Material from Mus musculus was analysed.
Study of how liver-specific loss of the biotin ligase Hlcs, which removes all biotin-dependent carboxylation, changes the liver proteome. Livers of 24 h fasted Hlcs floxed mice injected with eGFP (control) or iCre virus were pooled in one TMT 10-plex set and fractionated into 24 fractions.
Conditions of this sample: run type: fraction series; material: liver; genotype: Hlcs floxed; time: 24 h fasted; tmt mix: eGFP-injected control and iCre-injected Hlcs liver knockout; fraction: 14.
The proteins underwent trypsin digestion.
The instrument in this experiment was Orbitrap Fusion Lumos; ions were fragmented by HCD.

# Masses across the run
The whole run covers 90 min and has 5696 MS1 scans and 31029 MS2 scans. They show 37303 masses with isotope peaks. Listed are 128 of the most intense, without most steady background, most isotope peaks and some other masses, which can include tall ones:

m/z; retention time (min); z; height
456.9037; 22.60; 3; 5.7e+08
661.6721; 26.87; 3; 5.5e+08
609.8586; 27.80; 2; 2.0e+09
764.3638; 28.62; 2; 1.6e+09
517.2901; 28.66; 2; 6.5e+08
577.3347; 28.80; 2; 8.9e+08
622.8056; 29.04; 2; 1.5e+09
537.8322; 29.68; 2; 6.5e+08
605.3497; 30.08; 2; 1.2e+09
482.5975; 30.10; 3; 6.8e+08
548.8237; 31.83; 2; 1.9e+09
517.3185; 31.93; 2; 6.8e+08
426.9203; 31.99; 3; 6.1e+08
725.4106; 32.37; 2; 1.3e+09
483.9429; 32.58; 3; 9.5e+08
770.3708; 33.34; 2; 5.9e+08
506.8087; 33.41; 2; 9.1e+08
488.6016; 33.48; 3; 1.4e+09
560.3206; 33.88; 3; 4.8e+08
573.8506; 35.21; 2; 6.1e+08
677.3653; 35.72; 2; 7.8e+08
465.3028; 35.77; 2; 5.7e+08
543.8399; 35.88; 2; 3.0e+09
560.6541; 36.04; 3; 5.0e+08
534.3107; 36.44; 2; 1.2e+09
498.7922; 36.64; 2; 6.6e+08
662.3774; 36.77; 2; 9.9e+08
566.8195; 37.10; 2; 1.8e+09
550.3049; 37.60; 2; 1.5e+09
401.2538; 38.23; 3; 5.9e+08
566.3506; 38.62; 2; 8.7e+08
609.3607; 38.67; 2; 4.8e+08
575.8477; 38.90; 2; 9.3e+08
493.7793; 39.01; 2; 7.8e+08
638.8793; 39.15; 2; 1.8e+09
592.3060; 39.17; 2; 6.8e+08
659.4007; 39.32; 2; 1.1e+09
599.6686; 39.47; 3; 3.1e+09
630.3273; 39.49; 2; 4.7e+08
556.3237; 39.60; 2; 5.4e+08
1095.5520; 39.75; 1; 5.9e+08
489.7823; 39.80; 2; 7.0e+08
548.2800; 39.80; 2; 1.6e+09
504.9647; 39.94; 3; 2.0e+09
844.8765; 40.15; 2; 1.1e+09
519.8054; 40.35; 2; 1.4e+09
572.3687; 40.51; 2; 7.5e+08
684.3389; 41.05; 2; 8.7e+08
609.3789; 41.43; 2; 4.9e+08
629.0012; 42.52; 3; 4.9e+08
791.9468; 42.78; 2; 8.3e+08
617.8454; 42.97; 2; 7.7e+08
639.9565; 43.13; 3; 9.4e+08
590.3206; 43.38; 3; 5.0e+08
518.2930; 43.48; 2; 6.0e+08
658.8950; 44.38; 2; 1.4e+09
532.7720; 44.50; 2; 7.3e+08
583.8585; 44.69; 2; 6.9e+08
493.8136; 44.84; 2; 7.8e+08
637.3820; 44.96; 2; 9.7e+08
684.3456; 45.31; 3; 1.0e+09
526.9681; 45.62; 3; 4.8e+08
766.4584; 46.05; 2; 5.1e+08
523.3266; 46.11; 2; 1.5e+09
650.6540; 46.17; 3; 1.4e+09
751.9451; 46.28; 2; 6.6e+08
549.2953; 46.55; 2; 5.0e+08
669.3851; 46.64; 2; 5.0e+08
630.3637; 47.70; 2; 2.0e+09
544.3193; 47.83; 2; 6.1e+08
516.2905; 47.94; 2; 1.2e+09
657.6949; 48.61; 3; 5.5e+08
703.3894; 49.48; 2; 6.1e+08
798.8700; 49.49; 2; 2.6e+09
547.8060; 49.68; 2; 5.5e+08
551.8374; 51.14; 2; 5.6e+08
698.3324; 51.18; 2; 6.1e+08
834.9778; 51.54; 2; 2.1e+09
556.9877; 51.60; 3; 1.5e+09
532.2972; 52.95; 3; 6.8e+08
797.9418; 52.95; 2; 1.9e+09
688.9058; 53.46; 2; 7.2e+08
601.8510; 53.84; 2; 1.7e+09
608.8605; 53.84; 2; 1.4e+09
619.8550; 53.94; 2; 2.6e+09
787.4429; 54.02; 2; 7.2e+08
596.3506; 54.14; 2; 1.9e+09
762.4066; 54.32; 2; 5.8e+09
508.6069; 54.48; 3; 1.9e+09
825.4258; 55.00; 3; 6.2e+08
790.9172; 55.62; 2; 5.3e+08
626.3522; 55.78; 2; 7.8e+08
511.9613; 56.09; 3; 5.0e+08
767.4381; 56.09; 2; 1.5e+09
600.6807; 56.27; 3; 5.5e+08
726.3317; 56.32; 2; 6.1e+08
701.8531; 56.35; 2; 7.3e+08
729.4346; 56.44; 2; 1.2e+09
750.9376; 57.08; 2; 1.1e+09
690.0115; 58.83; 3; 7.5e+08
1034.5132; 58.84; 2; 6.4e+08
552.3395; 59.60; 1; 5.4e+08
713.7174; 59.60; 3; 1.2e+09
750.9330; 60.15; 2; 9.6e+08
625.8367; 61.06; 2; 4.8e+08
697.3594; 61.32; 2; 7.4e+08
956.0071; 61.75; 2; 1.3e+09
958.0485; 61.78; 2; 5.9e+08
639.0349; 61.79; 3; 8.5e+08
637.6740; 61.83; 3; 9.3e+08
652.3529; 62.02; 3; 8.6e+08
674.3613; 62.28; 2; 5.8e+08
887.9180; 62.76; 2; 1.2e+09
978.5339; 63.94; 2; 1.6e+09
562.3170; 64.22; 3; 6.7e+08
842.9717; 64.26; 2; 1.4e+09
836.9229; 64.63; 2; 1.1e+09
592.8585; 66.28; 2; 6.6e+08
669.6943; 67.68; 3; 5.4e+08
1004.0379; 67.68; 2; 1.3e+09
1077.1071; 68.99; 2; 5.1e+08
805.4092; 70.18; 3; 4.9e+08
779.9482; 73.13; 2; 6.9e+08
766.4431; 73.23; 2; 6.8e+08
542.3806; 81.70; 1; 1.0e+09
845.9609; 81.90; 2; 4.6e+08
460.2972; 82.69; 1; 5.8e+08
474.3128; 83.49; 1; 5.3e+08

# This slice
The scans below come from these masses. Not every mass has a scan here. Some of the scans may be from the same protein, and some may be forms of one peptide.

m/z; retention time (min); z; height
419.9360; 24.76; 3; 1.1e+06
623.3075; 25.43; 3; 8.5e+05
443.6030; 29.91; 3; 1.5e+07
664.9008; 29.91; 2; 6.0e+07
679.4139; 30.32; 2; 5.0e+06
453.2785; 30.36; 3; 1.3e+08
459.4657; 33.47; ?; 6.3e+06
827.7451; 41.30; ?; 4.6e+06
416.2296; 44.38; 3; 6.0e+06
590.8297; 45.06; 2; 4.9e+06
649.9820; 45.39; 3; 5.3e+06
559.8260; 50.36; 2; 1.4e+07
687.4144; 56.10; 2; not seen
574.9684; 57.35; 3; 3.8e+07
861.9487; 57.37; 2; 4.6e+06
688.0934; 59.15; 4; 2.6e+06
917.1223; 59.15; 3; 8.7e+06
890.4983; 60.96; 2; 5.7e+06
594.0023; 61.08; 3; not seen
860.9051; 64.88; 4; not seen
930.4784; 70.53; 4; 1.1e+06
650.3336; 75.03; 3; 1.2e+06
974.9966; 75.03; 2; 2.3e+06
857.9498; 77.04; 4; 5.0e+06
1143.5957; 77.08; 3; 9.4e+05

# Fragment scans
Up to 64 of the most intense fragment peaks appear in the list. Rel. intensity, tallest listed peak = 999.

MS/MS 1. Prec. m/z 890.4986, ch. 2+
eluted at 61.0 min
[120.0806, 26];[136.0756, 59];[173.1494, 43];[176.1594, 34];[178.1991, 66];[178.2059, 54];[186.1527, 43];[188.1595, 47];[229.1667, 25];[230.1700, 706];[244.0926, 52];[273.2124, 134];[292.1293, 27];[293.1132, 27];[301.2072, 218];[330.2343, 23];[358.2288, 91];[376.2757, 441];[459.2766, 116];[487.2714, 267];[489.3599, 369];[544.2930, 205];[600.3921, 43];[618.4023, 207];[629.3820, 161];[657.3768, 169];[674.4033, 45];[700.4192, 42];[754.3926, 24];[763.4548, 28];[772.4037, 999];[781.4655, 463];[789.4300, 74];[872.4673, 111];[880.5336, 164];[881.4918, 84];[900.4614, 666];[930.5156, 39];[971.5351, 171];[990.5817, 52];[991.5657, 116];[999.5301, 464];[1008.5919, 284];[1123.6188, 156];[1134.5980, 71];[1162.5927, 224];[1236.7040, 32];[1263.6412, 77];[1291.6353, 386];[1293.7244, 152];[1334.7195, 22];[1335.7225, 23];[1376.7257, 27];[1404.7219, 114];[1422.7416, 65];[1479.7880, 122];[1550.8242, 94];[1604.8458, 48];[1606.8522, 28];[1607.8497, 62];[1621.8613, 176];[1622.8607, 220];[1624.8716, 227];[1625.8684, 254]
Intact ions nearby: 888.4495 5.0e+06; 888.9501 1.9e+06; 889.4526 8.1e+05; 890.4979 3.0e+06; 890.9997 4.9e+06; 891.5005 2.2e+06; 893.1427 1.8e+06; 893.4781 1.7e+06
Peptide candidates:
  (tmt)-AGEGLDQVYELK(tmt)	99%
Source protein: Carotenoid-cleaving dioxygenase, mitochondrial (Bco2, Q99NF1)
Fragment matches:
ion	m/z
immonium Y	136.0756
whole tag	230.1700
int DQ	244.0926
a(1)	273.2124
int YE	293.1132
b(1)	301.2072
a(2)	330.2343
b(2)	358.2288
y(1)	376.2757
a(3)	459.2766
b(3)	487.2714
y(2)	489.3599
b(4)	544.2930
y(3)-H2O	600.3921
y(3)	618.4023
a(5)	629.3820
b(5)	657.3768
b(6)-H2O	754.3926
y(4)-H2O	763.4548
b(6)	772.4037
y(4)	781.4655
a(7)	872.4673
y(5)	880.5336
precursor-H2O++	881.4918
b(7)	900.4614
a(8)	971.5351
y(6)-H2O	990.5817
y(6)-NH3	991.5657
b(8)	999.5301
y(6)	1008.5919
y(7)	1123.6188
a(9)	1134.5980
b(9)	1162.5927
y(8)	1236.7040
a(10)	1263.6412
b(10)	1291.6353
y(9)	1293.7244
a(11)	1376.7257
b(11)	1404.7219
y(11)	1479.7880

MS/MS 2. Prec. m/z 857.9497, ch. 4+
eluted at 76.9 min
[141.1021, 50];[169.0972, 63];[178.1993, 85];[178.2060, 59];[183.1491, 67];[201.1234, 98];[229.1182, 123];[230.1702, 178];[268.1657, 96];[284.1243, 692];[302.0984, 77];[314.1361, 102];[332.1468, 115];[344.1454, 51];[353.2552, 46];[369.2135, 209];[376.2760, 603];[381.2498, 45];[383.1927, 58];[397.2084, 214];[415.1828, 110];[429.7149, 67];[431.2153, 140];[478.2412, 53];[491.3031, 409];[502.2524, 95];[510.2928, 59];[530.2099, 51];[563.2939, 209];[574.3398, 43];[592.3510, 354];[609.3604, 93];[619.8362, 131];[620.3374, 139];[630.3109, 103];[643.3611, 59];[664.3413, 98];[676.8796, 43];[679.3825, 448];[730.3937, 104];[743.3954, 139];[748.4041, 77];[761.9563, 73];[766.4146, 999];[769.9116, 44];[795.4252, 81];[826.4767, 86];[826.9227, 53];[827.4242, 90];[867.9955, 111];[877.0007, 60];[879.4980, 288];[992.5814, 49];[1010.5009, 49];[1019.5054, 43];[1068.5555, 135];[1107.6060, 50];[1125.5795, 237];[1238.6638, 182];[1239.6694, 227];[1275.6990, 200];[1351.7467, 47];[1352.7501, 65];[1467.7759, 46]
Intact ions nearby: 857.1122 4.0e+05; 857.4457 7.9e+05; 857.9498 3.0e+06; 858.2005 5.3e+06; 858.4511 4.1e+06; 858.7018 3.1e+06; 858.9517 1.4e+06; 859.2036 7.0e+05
Peptide candidates:
  GHHVAQLDPLGILDADLDSSVPADIISSTDK(tmt)	99%
Source protein: 2-oxoglutarate dehydrogenase complex component E1 (Ogdh, Q60597)
Fragment matches:
ion	m/z
int PA-CO	141.1021
int PA	169.0972
int IS	201.1234
int LD	229.1182
whole tag	230.1702
int PLG	268.1657
int PAD	284.1243
int DAD	302.0984
b(3)-H2O	314.1361
b(3)	332.1468
int DLD	344.1454
y(1)	376.2760
int PLGI	381.2498
int DPLG	383.1927
int PADI	397.2084
int LDAD	415.1828
b(8)++	429.7149
b(4)	431.2153
b(9)++	478.2412
y(2)	491.3031
b(5)	502.2524
int PADII	510.2928
b(11)++	563.2939
y(3)-H2O	574.3398
y(3)	592.3510
int PLGILD	609.3604
b(12)++	619.8362
b(12)++ 13C	620.3374
b(6)	630.3109
y(4)	679.3825
b(7)	743.3954
y(5)-H2O	748.4041
y(5)	766.4146
b(16)++	826.9227
b(16)++ 13C	827.4242
y(6)	879.4980
y(7)	992.5814
b(20)-NH3++	1019.5054
b(10)	1068.5555
y(8)	1107.6060
b(11)	1125.5795
b(12)	1238.6638
b(12) 13C	1239.6694
y(10)	1275.6990
b(13)	1351.7467
b(13) 13C	1352.7501

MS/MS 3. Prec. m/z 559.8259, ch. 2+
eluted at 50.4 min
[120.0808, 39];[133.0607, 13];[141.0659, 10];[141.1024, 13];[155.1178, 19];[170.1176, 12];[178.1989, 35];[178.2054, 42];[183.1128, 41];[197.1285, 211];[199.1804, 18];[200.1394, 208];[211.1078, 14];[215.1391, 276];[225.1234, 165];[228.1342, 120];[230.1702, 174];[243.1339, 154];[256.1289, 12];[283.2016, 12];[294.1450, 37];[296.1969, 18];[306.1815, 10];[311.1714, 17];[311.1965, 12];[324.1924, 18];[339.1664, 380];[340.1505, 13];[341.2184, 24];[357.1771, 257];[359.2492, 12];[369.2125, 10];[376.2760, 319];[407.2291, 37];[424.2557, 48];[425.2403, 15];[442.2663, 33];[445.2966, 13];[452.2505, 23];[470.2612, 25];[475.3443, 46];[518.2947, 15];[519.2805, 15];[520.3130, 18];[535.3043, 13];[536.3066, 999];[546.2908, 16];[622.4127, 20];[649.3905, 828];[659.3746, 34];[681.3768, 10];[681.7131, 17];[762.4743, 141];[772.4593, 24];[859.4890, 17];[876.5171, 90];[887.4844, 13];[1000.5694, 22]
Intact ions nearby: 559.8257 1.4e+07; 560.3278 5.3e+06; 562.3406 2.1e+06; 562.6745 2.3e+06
Peptide candidates:
  ELNIIC(cam)K(tmt)	99%
Source protein: Sulfite oxidase, mitochondrial (Suox, Q8R086)
Fragment matches:
ion	m/z
int LN-CO	200.1394
a(2)	215.1391
b(2)-H2O	225.1234
int LN	228.1342
whole tag	230.1702
b(2)	243.1339
b(3)-H2O	339.1664
b(3)-NH3	340.1505
int LNI	341.2184
b(3)	357.1771
y(1)-NH3	359.2492
y(1)	376.2760
a(4)	442.2663
b(4)-H2O	452.2505
b(4)	470.2612
y(2)-H2O	518.2947
y(2)-NH3	519.2805
y(2)	536.3066
y(3)	649.3905
y(4)	762.4743
y(5)-NH3	859.4890
y(5)	876.5171

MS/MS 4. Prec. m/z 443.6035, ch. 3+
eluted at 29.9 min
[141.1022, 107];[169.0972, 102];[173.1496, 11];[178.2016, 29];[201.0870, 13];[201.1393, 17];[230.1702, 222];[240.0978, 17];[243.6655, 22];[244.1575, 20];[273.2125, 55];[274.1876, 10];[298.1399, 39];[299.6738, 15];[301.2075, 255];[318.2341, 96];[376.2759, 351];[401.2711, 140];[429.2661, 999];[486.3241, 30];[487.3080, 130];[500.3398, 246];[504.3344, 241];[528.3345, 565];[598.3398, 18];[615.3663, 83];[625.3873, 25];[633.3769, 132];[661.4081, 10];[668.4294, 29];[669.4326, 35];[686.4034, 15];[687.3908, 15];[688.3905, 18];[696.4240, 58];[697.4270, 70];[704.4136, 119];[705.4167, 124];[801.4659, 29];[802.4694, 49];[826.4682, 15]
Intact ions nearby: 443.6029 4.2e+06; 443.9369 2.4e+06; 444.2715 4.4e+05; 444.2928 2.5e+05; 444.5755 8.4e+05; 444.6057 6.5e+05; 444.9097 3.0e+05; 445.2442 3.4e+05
Peptide candidates:
  (tmt)-AQVPAEQK(tmt)	99%
Source protein: Sulfite oxidase, mitochondrial (Suox, Q8R086)
Fragment matches:
ion	m/z
int PA-CO	141.1022
int PA	169.0972
int AE	201.0870
whole tag	230.1702
y(2)-NH3++	244.1575
a(1)	273.2125
int PAE	298.1399
b(1)	301.2075
y(1)	376.2759
a(2)	401.2711
b(2)	429.2661
y(2)-H2O	486.3241
y(2)-NH3	487.3080
a(3)	500.3398
y(2)	504.3344
b(3)	528.3345
y(3)-H2O	615.3663
b(4)	625.3873
y(3)	633.3769
a(5)	668.4294
y(4)-H2O	686.4034
y(4)-NH3	687.3908
b(5)	696.4240
y(4)	704.4136
y(5)	801.4659

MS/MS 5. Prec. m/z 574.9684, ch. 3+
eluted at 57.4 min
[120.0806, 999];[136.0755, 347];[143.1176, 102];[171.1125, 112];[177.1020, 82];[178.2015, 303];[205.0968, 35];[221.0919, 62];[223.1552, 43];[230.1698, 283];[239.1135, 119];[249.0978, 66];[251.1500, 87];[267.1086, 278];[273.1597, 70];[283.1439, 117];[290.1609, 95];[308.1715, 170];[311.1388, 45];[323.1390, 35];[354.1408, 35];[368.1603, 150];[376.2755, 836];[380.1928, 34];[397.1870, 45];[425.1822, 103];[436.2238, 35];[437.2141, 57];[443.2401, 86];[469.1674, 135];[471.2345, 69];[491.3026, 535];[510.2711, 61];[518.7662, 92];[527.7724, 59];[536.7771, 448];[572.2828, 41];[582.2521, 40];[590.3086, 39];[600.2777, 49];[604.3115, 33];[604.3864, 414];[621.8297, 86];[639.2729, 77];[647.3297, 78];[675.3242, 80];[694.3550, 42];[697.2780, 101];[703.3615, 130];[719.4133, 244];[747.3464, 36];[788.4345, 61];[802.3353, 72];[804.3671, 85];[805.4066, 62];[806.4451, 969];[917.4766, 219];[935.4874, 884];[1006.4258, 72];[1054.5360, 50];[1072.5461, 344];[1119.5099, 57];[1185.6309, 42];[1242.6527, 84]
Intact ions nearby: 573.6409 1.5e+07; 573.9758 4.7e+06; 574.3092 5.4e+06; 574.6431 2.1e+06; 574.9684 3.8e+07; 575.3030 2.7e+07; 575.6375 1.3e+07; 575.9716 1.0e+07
Peptide candidates:
  LGFYGLHESDLDK(tmt)	99%
Source protein: 2-oxoglutarate dehydrogenase complex component E1 (Ogdh, Q60597)
Fragment matches:
ion	m/z
immonium F	120.0806
immonium Y	136.0755
a(2)	143.1176
b(2)	171.1125
int GF-CO	177.1020
int GF	205.0968
int YG	221.0919
int LH-CO	223.1552
whole tag	230.1698
int HE-CO	239.1135
int HE-H2O	249.0978
int LH	251.1500
int HE	267.1086
int FY-CO	283.1439
int GLH	308.1715
int FY	311.1388
int HES	354.1408
int GFY	368.1603
y(1)	376.2755
int LHE	380.1928
int GFYG	425.1822
int GLHE	437.2141
int HESD	469.1674
int YGLH	471.2345
y(2)	491.3026
y(7)-H2O++	527.7724
y(7)++	536.7771
y(3)	604.3864
y(9)++	621.8297
y(10)-H2O++	694.3550
y(10)++	703.3615
y(4)	719.4133
y(5)-H2O	788.4345
y(12)++	805.4066
y(5)	806.4451
y(6)-H2O	917.4766
y(6)	935.4874
y(7)-H2O	1054.5360
y(7)	1072.5461
b(10)	1119.5099
y(8)	1185.6309
y(9)	1242.6527

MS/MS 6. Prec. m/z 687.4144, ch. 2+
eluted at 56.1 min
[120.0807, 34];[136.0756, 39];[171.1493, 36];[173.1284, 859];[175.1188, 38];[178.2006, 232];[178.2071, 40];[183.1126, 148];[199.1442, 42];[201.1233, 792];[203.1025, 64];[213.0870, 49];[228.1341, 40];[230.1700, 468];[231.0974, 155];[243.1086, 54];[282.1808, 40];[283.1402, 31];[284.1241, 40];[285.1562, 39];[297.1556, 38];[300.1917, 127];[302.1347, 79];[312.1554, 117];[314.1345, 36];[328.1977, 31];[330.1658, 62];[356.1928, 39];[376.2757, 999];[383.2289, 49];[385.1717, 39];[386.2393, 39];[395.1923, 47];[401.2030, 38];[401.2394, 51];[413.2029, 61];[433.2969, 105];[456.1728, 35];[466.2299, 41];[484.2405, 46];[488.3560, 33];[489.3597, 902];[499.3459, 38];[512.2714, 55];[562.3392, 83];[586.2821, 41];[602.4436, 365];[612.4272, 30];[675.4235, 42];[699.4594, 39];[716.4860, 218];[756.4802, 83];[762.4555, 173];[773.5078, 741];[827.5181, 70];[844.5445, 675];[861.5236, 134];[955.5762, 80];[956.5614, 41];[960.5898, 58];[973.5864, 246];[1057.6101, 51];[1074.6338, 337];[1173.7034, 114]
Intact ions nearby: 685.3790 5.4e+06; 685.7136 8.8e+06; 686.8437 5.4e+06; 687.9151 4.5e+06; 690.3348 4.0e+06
Peptide candidates:
  TVVTEAGNLLK(tmt)	99%
Source protein: Prosaposin (Psap, Q61207)
Fragment matches:
ion	m/z
int VV-CO	171.1493
a(2)	173.1284
b(2)-H2O	183.1126
int VV	199.1442
b(2)	201.1233
int TE-CO	203.1025
int TE-H2O	213.0870
int NL	228.1341
whole tag	230.1700
int TE	231.0974
int AGN	243.1086
b(3)-H2O	282.1808
int TEA-H2O	284.1241
int GNL	285.1562
b(3)	300.1917
int TEA	302.1347
int VTE-H2O	312.1554
int VTE	330.1658
int AGNL	356.1928
y(1)	376.2757
b(4)-H2O	383.2289
int VTEA	401.2030
b(4)	401.2394
y(2)	489.3597
b(5)-H2O	512.2714
y(3)	602.4436
y(4)-NH3	699.4594
y(4)	716.4860
y(5)-NH3	756.4802
y(5)	773.5078
y(6)-NH3	827.5181
y(6)	844.5445
y(7)-H2O	955.5762
y(7)-NH3	956.5614
y(7)	973.5864
y(8)-NH3	1057.6101
y(8)	1074.6338
y(9)	1173.7034

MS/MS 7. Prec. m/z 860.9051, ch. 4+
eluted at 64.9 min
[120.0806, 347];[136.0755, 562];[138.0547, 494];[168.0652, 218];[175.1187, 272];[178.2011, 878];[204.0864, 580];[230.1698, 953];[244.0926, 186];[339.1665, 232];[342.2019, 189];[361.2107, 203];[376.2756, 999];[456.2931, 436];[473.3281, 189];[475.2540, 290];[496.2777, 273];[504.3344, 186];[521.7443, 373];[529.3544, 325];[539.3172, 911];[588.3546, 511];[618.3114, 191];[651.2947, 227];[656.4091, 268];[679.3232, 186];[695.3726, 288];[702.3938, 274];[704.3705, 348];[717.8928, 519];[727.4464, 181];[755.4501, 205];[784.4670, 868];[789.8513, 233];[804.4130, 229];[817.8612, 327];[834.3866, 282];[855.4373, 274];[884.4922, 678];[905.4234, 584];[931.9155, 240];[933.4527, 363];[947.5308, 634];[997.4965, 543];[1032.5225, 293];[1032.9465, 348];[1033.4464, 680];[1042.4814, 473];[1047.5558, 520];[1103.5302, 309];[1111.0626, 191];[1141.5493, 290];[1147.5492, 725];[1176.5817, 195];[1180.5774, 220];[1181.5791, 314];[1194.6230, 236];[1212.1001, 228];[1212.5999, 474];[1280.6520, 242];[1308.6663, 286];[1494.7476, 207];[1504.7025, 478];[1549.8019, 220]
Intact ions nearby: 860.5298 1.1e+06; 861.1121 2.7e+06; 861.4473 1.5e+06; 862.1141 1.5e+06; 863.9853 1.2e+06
Peptide candidates:
  (tmt)-LC(cam)DSEAHVC(cam)FEGLDSDPTGTAYGASIPLAR isolated at M+2	90%
Source protein: Sulfite oxidase, mitochondrial (Suox, Q8R086)
Fragment matches:
ion	m/z
immonium F	120.0806
immonium Y	136.0755
y(1)	175.1187
whole tag	230.1698
y(4)	456.2931
b(7)++	521.7443
b(3)	618.3114
b(9)++	651.2947
y(6)	656.4091
y(7)	727.4464
y(8)	784.4670
b(12)++	817.8612
b(5)	834.3866
b(6)	905.4234
b(14)++	931.9155
y(9)	947.5308
b(16)++	1032.9465
b(16)++ 13C	1033.4464
b(7)	1042.4814
b(8)	1141.5493

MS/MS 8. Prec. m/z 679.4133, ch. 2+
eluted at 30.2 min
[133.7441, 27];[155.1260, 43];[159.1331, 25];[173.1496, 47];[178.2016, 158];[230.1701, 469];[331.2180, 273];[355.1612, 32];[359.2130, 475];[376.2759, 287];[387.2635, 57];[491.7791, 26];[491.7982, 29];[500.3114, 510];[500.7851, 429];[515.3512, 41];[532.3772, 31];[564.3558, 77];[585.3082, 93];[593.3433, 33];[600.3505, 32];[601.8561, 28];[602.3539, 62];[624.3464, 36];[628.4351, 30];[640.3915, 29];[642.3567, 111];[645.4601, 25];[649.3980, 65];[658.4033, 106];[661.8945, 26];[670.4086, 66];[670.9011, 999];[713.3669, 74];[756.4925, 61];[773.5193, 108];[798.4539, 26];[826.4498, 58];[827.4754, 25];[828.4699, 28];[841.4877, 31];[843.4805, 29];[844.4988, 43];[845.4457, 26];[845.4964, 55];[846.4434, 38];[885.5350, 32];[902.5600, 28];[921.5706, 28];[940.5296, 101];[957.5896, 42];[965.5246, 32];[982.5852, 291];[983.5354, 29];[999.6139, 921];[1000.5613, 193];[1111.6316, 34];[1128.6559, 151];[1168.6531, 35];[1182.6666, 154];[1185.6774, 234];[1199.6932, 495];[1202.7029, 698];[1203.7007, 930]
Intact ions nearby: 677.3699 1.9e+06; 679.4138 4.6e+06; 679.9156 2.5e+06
Peptide candidates:
  (tmt)-EPEQLRK(tmt)	99%
Source protein: Heterogeneous nuclear ribonucleoprotein A3 (Hnrnpa3, Q8BG05) (or a close relative)
Fragment matches:
ion	m/z
whole tag	230.1701
a(1)	331.2180
int PEQ	355.1612
b(1)	359.2130
y(1)	376.2759
y(4)++	387.2635
b(6)++	491.7791
y(6)-NH3++	491.7982
y(6)++	500.3114
y(2)-NH3	515.3512
y(2)	532.3772
b(3)	585.3082
int PEQLR	624.3464
y(3)-NH3	628.4351
y(3)	645.4601
precursor-H2O++	670.4086
precursor-NH3++	670.9011
b(4)	713.3669
y(4)-NH3	756.4925
y(4)	773.5193
a(5)	798.4539
b(5)	826.4498
y(5)-NH3	885.5350
y(5)	902.5600
b(6)-NH3	965.5246
y(6)-NH3	982.5852
y(6)	999.6139

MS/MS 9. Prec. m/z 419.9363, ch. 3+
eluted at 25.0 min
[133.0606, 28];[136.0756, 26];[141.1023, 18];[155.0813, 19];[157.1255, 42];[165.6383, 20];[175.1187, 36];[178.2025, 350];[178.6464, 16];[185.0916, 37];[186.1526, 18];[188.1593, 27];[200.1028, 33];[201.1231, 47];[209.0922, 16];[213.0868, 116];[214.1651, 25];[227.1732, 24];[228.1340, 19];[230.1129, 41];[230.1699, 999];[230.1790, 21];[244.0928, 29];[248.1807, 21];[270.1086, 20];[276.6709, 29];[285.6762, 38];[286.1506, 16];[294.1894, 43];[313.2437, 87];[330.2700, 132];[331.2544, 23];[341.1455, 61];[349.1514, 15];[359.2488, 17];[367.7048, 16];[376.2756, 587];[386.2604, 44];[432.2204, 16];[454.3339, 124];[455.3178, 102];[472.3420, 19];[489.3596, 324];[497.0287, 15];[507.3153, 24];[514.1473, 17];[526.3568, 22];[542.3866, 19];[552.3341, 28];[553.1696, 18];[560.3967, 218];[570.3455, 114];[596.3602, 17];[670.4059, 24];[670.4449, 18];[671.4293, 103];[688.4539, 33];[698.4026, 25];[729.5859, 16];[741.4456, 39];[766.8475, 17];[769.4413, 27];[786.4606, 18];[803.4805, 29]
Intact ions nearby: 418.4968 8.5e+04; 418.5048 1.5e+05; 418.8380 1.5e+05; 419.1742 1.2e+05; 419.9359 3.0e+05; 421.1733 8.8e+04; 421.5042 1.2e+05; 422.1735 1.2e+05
Peptide candidates:
  K(tmt)PDQAIK(tmt)	80%
Source protein: Acylamino-acid-releasing enzyme (Apeh, Q8R146), if the peptide is right
Fragment matches:
ion	m/z
int PD-CO	185.0916
int QA	200.1028
int PD	213.0868
whole tag	230.1699
int DQ	244.0928
b(3)-H2O++	276.6709
b(3)++	285.6762
a(1)	330.2700
int PDQ	341.1455
y(1)-NH3	359.2488
y(1)	376.2756
b(2)	455.3178
y(2)	489.3596
y(3)-H2O	542.3866
b(3)-H2O	552.3341
y(3)	560.3967
b(3)	570.3455
a(4)	670.4059
y(4)-H2O	670.4449
y(4)-NH3	671.4293
y(4)	688.4539
b(4)	698.4026
a(5)	741.4456
b(5)	769.4413
y(5)-NH3	786.4606
y(5)	803.4805

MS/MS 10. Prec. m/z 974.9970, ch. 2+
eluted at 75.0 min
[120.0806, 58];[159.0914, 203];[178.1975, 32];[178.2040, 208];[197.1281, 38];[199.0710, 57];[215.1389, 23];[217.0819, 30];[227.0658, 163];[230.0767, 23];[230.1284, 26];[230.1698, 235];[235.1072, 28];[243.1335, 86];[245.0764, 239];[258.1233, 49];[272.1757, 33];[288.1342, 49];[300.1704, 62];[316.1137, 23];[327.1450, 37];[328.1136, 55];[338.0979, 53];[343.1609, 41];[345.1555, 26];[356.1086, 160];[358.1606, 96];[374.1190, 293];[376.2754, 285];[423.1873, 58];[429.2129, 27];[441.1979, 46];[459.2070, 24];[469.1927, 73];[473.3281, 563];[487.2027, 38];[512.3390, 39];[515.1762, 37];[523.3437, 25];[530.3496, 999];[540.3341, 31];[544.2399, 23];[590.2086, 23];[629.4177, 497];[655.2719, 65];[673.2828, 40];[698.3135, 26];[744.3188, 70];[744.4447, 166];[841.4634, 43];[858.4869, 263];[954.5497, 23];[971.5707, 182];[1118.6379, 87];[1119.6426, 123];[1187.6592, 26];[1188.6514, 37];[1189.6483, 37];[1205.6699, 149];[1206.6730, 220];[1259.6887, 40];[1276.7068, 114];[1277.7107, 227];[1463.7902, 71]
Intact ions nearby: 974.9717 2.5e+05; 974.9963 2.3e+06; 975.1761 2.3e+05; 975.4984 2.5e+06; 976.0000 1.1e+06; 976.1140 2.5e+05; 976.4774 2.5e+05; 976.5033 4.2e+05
Peptide candidates:
  EDELWASFLNDVGPK(tmt)	99%
Source protein: Craniofacial development protein 1 (Cfdp1, O88271)
Fragment matches:
ion	m/z
immonium F	120.0806
immonium W	159.0914
int EL-CO	215.1389
a(2)	217.0819
b(2)-H2O	227.0658
int ND	230.0767
int WA-CO	230.1284
whole tag	230.1698
int SF	235.1072
int EL	243.1335
b(2)	245.0764
int WA	258.1233
int LW-CO	272.1757
int LW	300.1704
int WAS-H2O	327.1450
int LND	343.1609
int WAS	345.1555
b(3)-H2O	356.1086
int DEL	358.1606
b(3)	374.1190
y(1)	376.2754
int ELW	429.2129
a(4)	459.2070
b(4)-H2O	469.1927
y(2)	473.3281
b(4)	487.2027
y(3)-H2O	512.3390
y(3)	530.3496
int DELW	544.2399
y(4)	629.4177
b(5)-H2O	655.2719
b(5)	673.2828
b(6)	744.3188
y(5)	744.4447
y(6)-NH3	841.4634
y(6)	858.4869
y(7)-NH3	954.5497
y(7)	971.5707
y(8)	1118.6379
y(9)-H2O	1187.6592
y(9)-NH3	1188.6514
y(9)-NH3 13C	1189.6483
y(9)	1205.6699
y(9) 13C	1206.6730
y(10)-NH3	1259.6887
y(10)	1276.7068

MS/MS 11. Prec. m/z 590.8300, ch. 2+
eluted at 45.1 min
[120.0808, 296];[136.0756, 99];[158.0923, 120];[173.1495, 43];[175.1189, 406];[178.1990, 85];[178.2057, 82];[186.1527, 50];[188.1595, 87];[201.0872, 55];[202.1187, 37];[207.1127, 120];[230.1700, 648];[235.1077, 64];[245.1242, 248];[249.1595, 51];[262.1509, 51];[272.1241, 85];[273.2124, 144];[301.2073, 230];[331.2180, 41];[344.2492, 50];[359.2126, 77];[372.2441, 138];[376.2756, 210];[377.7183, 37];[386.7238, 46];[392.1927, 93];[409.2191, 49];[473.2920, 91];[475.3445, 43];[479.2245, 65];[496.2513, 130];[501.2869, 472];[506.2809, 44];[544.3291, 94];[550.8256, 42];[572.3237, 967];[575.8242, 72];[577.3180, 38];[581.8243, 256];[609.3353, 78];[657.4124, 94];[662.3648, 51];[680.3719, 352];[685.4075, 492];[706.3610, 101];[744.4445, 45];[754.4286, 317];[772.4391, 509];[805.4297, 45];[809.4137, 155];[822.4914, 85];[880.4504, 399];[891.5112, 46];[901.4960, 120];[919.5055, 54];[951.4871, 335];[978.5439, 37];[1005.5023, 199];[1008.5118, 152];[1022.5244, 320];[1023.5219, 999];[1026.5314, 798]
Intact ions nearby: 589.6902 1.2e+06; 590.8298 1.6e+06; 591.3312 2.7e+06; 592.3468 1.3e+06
Peptide candidates:
  (tmt)-AAEAISFSR	99%
Source protein: Mitochondrial inner membrane m-AAA protease component paraplegin (Spg7, Q3ULF4)
Fragment matches:
ion	m/z
immonium F	120.0808
y(1)-NH3	158.0923
y(1)	175.1189
int AE	201.0872
int SF-CO	207.1127
whole tag	230.1700
int SF	235.1077
y(2)-NH3	245.1242
y(2)	262.1509
int AEA	272.1241
a(1)	273.2124
b(1)	301.2073
a(2)	344.2492
b(2)	372.2441
y(3)-NH3	392.1927
y(3)	409.2191
a(3)	473.2920
y(4)-NH3	479.2245
y(4)	496.2513
b(3)	501.2869
a(4)	544.3291
b(4)	572.3237
precursor-H2O++	581.8243
y(5)	609.3353
a(5)	657.4124
y(6)-H2O	662.3648
y(6)	680.3719
b(5)	685.4075
a(6)	744.4445
b(6)-H2O	754.4286
b(6)	772.4391
y(7)	809.4137
y(8)	880.4504
a(7)	891.5112
b(7)-H2O	901.4960
b(7)	919.5055

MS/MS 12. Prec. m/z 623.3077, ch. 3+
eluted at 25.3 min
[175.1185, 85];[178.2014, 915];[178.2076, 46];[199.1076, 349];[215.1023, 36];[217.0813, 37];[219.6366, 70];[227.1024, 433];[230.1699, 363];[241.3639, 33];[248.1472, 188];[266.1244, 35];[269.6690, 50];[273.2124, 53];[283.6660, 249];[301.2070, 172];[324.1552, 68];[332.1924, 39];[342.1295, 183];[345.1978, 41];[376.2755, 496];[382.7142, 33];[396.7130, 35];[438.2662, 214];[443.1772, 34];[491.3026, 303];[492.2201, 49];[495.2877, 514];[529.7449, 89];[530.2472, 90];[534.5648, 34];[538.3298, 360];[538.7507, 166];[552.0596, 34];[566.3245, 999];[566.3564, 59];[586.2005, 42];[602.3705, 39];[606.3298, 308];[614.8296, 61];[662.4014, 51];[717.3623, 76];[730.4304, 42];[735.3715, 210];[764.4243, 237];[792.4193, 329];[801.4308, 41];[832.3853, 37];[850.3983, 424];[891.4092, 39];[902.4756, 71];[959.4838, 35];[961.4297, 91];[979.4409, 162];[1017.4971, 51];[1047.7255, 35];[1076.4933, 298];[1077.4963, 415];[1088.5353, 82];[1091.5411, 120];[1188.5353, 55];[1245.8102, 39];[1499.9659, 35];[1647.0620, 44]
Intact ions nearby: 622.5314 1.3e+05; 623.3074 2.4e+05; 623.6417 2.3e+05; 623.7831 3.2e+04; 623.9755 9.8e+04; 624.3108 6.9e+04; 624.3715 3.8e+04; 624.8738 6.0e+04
Peptide candidates:
  (tmt)-AHGAPEPEDEDDK(tmt)	99%
Source protein: NF-kappa-B inhibitor beta (Nfkbib, Q60778)
Fragment matches:
ion	m/z
int PE-CO	199.1076
b(2)++	219.6366
int PE	227.1024
whole tag	230.1699
b(3)++	248.1472
int HGA	266.1244
a(1)	273.2124
b(4)++	283.6660
b(1)	301.2070
int PEP	324.1552
b(5)++	332.1924
int PED	342.1295
y(1)	376.2755
b(6)++	396.7130
b(2)	438.2662
y(2)	491.3026
b(3)	495.2877
y(7)-H2O++	529.7449
y(7)-H2O++ 13C	530.2472
a(4)	538.3298
y(7)++	538.7507
b(4)	566.3245
int PEDED	586.2005
y(3)	606.3298
y(4)-H2O	717.3623
y(4)	735.3715
a(6)	764.4243
b(6)	792.4193
y(5)-H2O	832.3853
y(5)	850.3983
y(6)-H2O	961.4297
y(6)	979.4409
y(7)	1076.4933

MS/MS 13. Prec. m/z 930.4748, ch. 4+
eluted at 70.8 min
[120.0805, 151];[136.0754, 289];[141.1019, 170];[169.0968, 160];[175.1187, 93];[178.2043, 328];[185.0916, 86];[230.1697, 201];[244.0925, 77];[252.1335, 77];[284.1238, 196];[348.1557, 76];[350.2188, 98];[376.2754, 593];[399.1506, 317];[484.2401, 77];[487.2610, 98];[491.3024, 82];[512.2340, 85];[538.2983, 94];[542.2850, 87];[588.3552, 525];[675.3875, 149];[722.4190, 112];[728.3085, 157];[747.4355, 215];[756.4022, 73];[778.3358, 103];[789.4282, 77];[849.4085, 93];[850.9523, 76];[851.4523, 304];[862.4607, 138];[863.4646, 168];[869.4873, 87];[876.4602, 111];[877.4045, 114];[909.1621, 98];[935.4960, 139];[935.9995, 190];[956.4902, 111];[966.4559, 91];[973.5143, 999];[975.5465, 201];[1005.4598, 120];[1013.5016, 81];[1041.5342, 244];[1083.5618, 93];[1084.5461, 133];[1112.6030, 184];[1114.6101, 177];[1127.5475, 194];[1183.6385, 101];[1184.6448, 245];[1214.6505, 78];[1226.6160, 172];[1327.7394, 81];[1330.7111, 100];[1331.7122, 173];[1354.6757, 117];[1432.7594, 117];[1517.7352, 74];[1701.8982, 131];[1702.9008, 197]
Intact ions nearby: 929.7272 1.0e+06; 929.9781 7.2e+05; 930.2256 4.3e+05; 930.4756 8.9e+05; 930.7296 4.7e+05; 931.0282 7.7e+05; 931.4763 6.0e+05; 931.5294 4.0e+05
Peptide candidates:
  VLHPPPDQENVQYADLDFEAILLQPSNSPDK(tmt)	99%
Source protein: Acylamino-acid-releasing enzyme (Apeh, Q8R146)
Fragment matches:
ion	m/z
immonium F	120.0805
immonium Y	136.0754
int PS	185.0916
whole tag	230.1697
int DQ	244.0925
int FEA	348.1557
b(3)	350.2188
y(1)	376.2754
y(7)++	487.2610
y(2)	491.3024
y(8)-H2O++	542.2850
y(3)	588.3552
y(4)	675.3875
y(12)-H2O++	747.4355
b(7)	756.4022
y(5)	789.4282
y(6)	876.4602
y(7)-NH3	956.4902
b(17)++	966.4559
y(7)	973.5143
b(9)	1013.5016
y(8)-H2O	1083.5618
y(8)-NH3	1084.5461
b(10)	1127.5475
y(9)	1214.6505
b(11)	1226.6160
y(10)	1327.7394
b(12)	1354.6757
b(13)	1517.7352

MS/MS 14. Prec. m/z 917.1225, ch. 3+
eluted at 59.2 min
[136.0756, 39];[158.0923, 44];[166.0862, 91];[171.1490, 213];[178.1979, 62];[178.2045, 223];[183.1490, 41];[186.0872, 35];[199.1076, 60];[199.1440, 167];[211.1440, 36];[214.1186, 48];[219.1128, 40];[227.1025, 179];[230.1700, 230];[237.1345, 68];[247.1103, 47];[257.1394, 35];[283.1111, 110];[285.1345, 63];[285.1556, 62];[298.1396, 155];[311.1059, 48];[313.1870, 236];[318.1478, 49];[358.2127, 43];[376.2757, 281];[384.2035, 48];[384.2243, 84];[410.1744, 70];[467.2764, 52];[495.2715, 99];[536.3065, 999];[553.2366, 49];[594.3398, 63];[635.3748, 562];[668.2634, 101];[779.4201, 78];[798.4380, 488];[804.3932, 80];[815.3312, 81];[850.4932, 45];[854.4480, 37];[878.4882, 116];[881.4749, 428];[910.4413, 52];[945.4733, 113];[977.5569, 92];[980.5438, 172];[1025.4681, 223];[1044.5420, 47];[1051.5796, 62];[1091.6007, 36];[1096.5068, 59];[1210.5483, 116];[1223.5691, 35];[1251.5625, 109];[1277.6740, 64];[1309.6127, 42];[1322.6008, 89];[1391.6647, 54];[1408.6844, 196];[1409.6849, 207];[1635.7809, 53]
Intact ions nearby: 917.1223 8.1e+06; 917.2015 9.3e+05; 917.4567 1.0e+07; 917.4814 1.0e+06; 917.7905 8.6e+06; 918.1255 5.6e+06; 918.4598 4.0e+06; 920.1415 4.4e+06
Peptide candidates:
  VVNAPIFHVNSDDPEAVM(ox)YVC(cam)K(tmt)	99%
Source protein: 2-oxoglutarate dehydrogenase complex component E1 (Ogdh, Q60597)
Fragment matches:
ion	m/z
immonium Y	136.0756
int NA-CO	158.0923
a(2)	171.1490
int PI-CO	183.1490
int NA	186.0872
int PE-CO	199.1076
b(2)	199.1440
int PI	211.1440
int VN	214.1186
int PE	227.1025
whole tag	230.1700
int HV	237.1345
int VM(ox)	247.1103
int FH-CO	257.1394
int M(ox)Y-CO	283.1111
int FH	285.1345
int VNA	285.1556
int PEA	298.1396
int M(ox)Y	311.1059
b(3)	313.1870
int AVM(ox)	318.1478
int PIF	358.2127
y(1)	376.2757
int FHV	384.2035
b(4)	384.2243
int VM(ox)Y	410.1744
int PIFH	495.2715
y(2)	536.3065
int PIFHV	594.3398
y(3)	635.3748
y(4)	798.4380
a(8)	850.4932
b(8)	878.4882
y(5)-CH4SO	881.4749
y(5)	945.4733
b(9)	977.5569
y(6)-CH4SO	980.5438
y(6)	1044.5420
y(7)-CH4SO	1051.5796
b(10)	1091.6007
y(9)-CH4SO	1277.6740
b(13)-NH3	1391.6647
b(13)	1408.6844
b(13) 13C	1409.6849

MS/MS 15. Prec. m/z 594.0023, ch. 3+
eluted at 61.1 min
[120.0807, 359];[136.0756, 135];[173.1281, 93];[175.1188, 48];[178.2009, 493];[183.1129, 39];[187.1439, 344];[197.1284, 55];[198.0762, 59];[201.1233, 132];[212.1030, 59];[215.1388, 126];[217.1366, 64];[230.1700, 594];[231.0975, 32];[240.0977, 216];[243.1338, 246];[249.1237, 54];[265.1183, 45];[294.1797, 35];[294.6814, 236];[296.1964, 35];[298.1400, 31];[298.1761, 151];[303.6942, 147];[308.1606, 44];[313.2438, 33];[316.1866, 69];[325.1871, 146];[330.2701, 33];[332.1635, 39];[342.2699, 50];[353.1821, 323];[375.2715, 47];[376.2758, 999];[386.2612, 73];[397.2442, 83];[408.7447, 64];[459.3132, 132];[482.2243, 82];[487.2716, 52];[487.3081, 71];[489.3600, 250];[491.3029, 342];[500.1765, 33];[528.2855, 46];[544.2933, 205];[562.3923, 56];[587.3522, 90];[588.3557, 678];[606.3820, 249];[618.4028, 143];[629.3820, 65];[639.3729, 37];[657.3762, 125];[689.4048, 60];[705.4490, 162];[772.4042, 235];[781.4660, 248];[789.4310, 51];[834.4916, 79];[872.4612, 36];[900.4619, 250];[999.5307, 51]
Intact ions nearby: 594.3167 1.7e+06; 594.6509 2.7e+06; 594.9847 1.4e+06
The same neutral mass as scan 1, at another charge and at about the same time. Recurring here: that scan's b(5), b(6), b(7), b(8), y(1), y(2), y(3) and y(4).
Peptide candidates:
  (tmt)-AGEGLDQVYELK(tmt)	99%
Source protein: Carotenoid-cleaving dioxygenase, mitochondrial (Bco2, Q99NF1)
Fragment matches:
ion	m/z
immonium Y	136.0756
whole tag	230.1700
y(1)	376.2758
b(3)	487.2716
y(2)	489.3600
b(4)	544.2933
y(3)	618.4028
a(5)	629.3820
b(5)-H2O	639.3729
b(5)	657.3762
b(6)	772.4042
y(4)	781.4660
b(7)	900.4619
b(8)	999.5307

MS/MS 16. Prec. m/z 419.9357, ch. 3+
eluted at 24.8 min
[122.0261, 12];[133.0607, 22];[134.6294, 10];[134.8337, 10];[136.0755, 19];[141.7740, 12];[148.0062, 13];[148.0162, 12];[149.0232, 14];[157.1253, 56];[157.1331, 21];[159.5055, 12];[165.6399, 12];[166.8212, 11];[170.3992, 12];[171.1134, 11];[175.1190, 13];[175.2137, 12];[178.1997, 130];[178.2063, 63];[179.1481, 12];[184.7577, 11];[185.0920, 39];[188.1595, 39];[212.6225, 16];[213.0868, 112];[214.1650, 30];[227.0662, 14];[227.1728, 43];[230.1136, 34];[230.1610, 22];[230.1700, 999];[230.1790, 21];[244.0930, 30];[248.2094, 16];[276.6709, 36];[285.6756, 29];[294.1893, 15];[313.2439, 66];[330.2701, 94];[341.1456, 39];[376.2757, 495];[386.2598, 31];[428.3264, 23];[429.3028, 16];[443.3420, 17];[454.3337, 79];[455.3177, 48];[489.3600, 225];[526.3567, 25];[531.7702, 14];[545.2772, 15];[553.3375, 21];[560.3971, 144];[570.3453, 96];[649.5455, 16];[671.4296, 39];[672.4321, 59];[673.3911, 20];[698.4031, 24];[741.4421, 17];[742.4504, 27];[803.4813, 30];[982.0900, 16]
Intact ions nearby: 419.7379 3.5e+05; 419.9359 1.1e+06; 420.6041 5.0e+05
Peptide candidates:
  K(tmt)PDQAIK(tmt)	70%
Source protein: Acylamino-acid-releasing enzyme (Apeh, Q8R146), if the peptide is right
Fragment matches:
ion	m/z
whole tag	230.1700
b(3)-H2O++	276.6709
b(3)++	285.6756
a(1)	330.2701
int PDQ	341.1456
y(1)	376.2757
b(2)	455.3177
y(2)	489.3600
y(3)	560.3971
b(3)	570.3453
y(4)-NH3	671.4296
b(4)	698.4031
y(5)	803.4813

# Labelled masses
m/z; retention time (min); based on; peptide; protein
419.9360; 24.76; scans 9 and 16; K(tmt)PDQAIK(tmt) (uncertain); Apeh, if the peptide is right
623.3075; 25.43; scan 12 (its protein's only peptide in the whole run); (tmt)-AHGAPEPEDEDDK(tmt); Nfkbib (rests on one peptide)
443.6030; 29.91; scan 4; (tmt)-AQVPAEQK(tmt); Suox
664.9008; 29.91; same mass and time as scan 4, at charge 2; (tmt)-AQVPAEQK(tmt); Suox
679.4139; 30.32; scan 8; (tmt)-EPEQLRK(tmt); Hnrnpa3 (or a close relative)
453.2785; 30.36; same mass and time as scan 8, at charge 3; (tmt)-EPEQLRK(tmt); Hnrnpa3 (or a close relative)
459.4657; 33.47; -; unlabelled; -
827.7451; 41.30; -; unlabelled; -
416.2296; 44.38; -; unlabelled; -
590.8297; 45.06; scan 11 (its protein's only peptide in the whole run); (tmt)-AAEAISFSR; Spg7 (rests on one peptide)
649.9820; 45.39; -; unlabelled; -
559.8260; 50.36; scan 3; ELNIIC(cam)K(tmt); Suox
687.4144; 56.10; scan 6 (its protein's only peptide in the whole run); TVVTEAGNLLK(tmt); Psap (rests on one peptide)
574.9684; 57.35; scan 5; LGFYGLHESDLDK(tmt); Ogdh
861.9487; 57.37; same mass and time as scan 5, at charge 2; LGFYGLHESDLDK(tmt); Ogdh
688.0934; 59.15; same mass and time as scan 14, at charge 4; VVNAPIFHVNSDDPEAVM(ox)YVC(cam)K(tmt); Ogdh
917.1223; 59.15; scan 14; VVNAPIFHVNSDDPEAVM(ox)YVC(cam)K(tmt); Ogdh
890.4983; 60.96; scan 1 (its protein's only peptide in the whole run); (tmt)-AGEGLDQVYELK(tmt); Bco2 (rests on one peptide)
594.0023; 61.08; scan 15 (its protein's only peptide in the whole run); (tmt)-AGEGLDQVYELK(tmt); Bco2 (rests on one peptide)
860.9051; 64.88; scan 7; (tmt)-LC(cam)DSEAHVC(cam)FEGLDSDPTGTAYGASIPLAR isolated at M+2; Suox
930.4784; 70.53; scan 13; VLHPPPDQENVQYADLDFEAILLQPSNSPDK(tmt); Apeh
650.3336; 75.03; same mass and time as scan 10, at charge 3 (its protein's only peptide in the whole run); EDELWASFLNDVGPK(tmt); Cfdp1 (rests on one peptide)
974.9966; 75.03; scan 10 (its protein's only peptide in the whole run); EDELWASFLNDVGPK(tmt); Cfdp1 (rests on one peptide)
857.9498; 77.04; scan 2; GHHVAQLDPLGILDADLDSSVPADIISSTDK(tmt); Ogdh
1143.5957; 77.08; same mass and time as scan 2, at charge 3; GHHVAQLDPLGILDADLDSSVPADIISSTDK(tmt); Ogdh

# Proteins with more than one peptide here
- Scans 2, 5 and 14: 3 peptides of 2-oxoglutarate dehydrogenase complex component E1 (Ogdh, Q60597). These scans cover residues 141-184 and 467-488 of its 1023 residues.
- Scans 3, 4 and 7: 3 peptides of Sulfite oxidase, mitochondrial (Suox, Q8R086). These scans cover residues 310-339 and 496-510 of its 546 residues.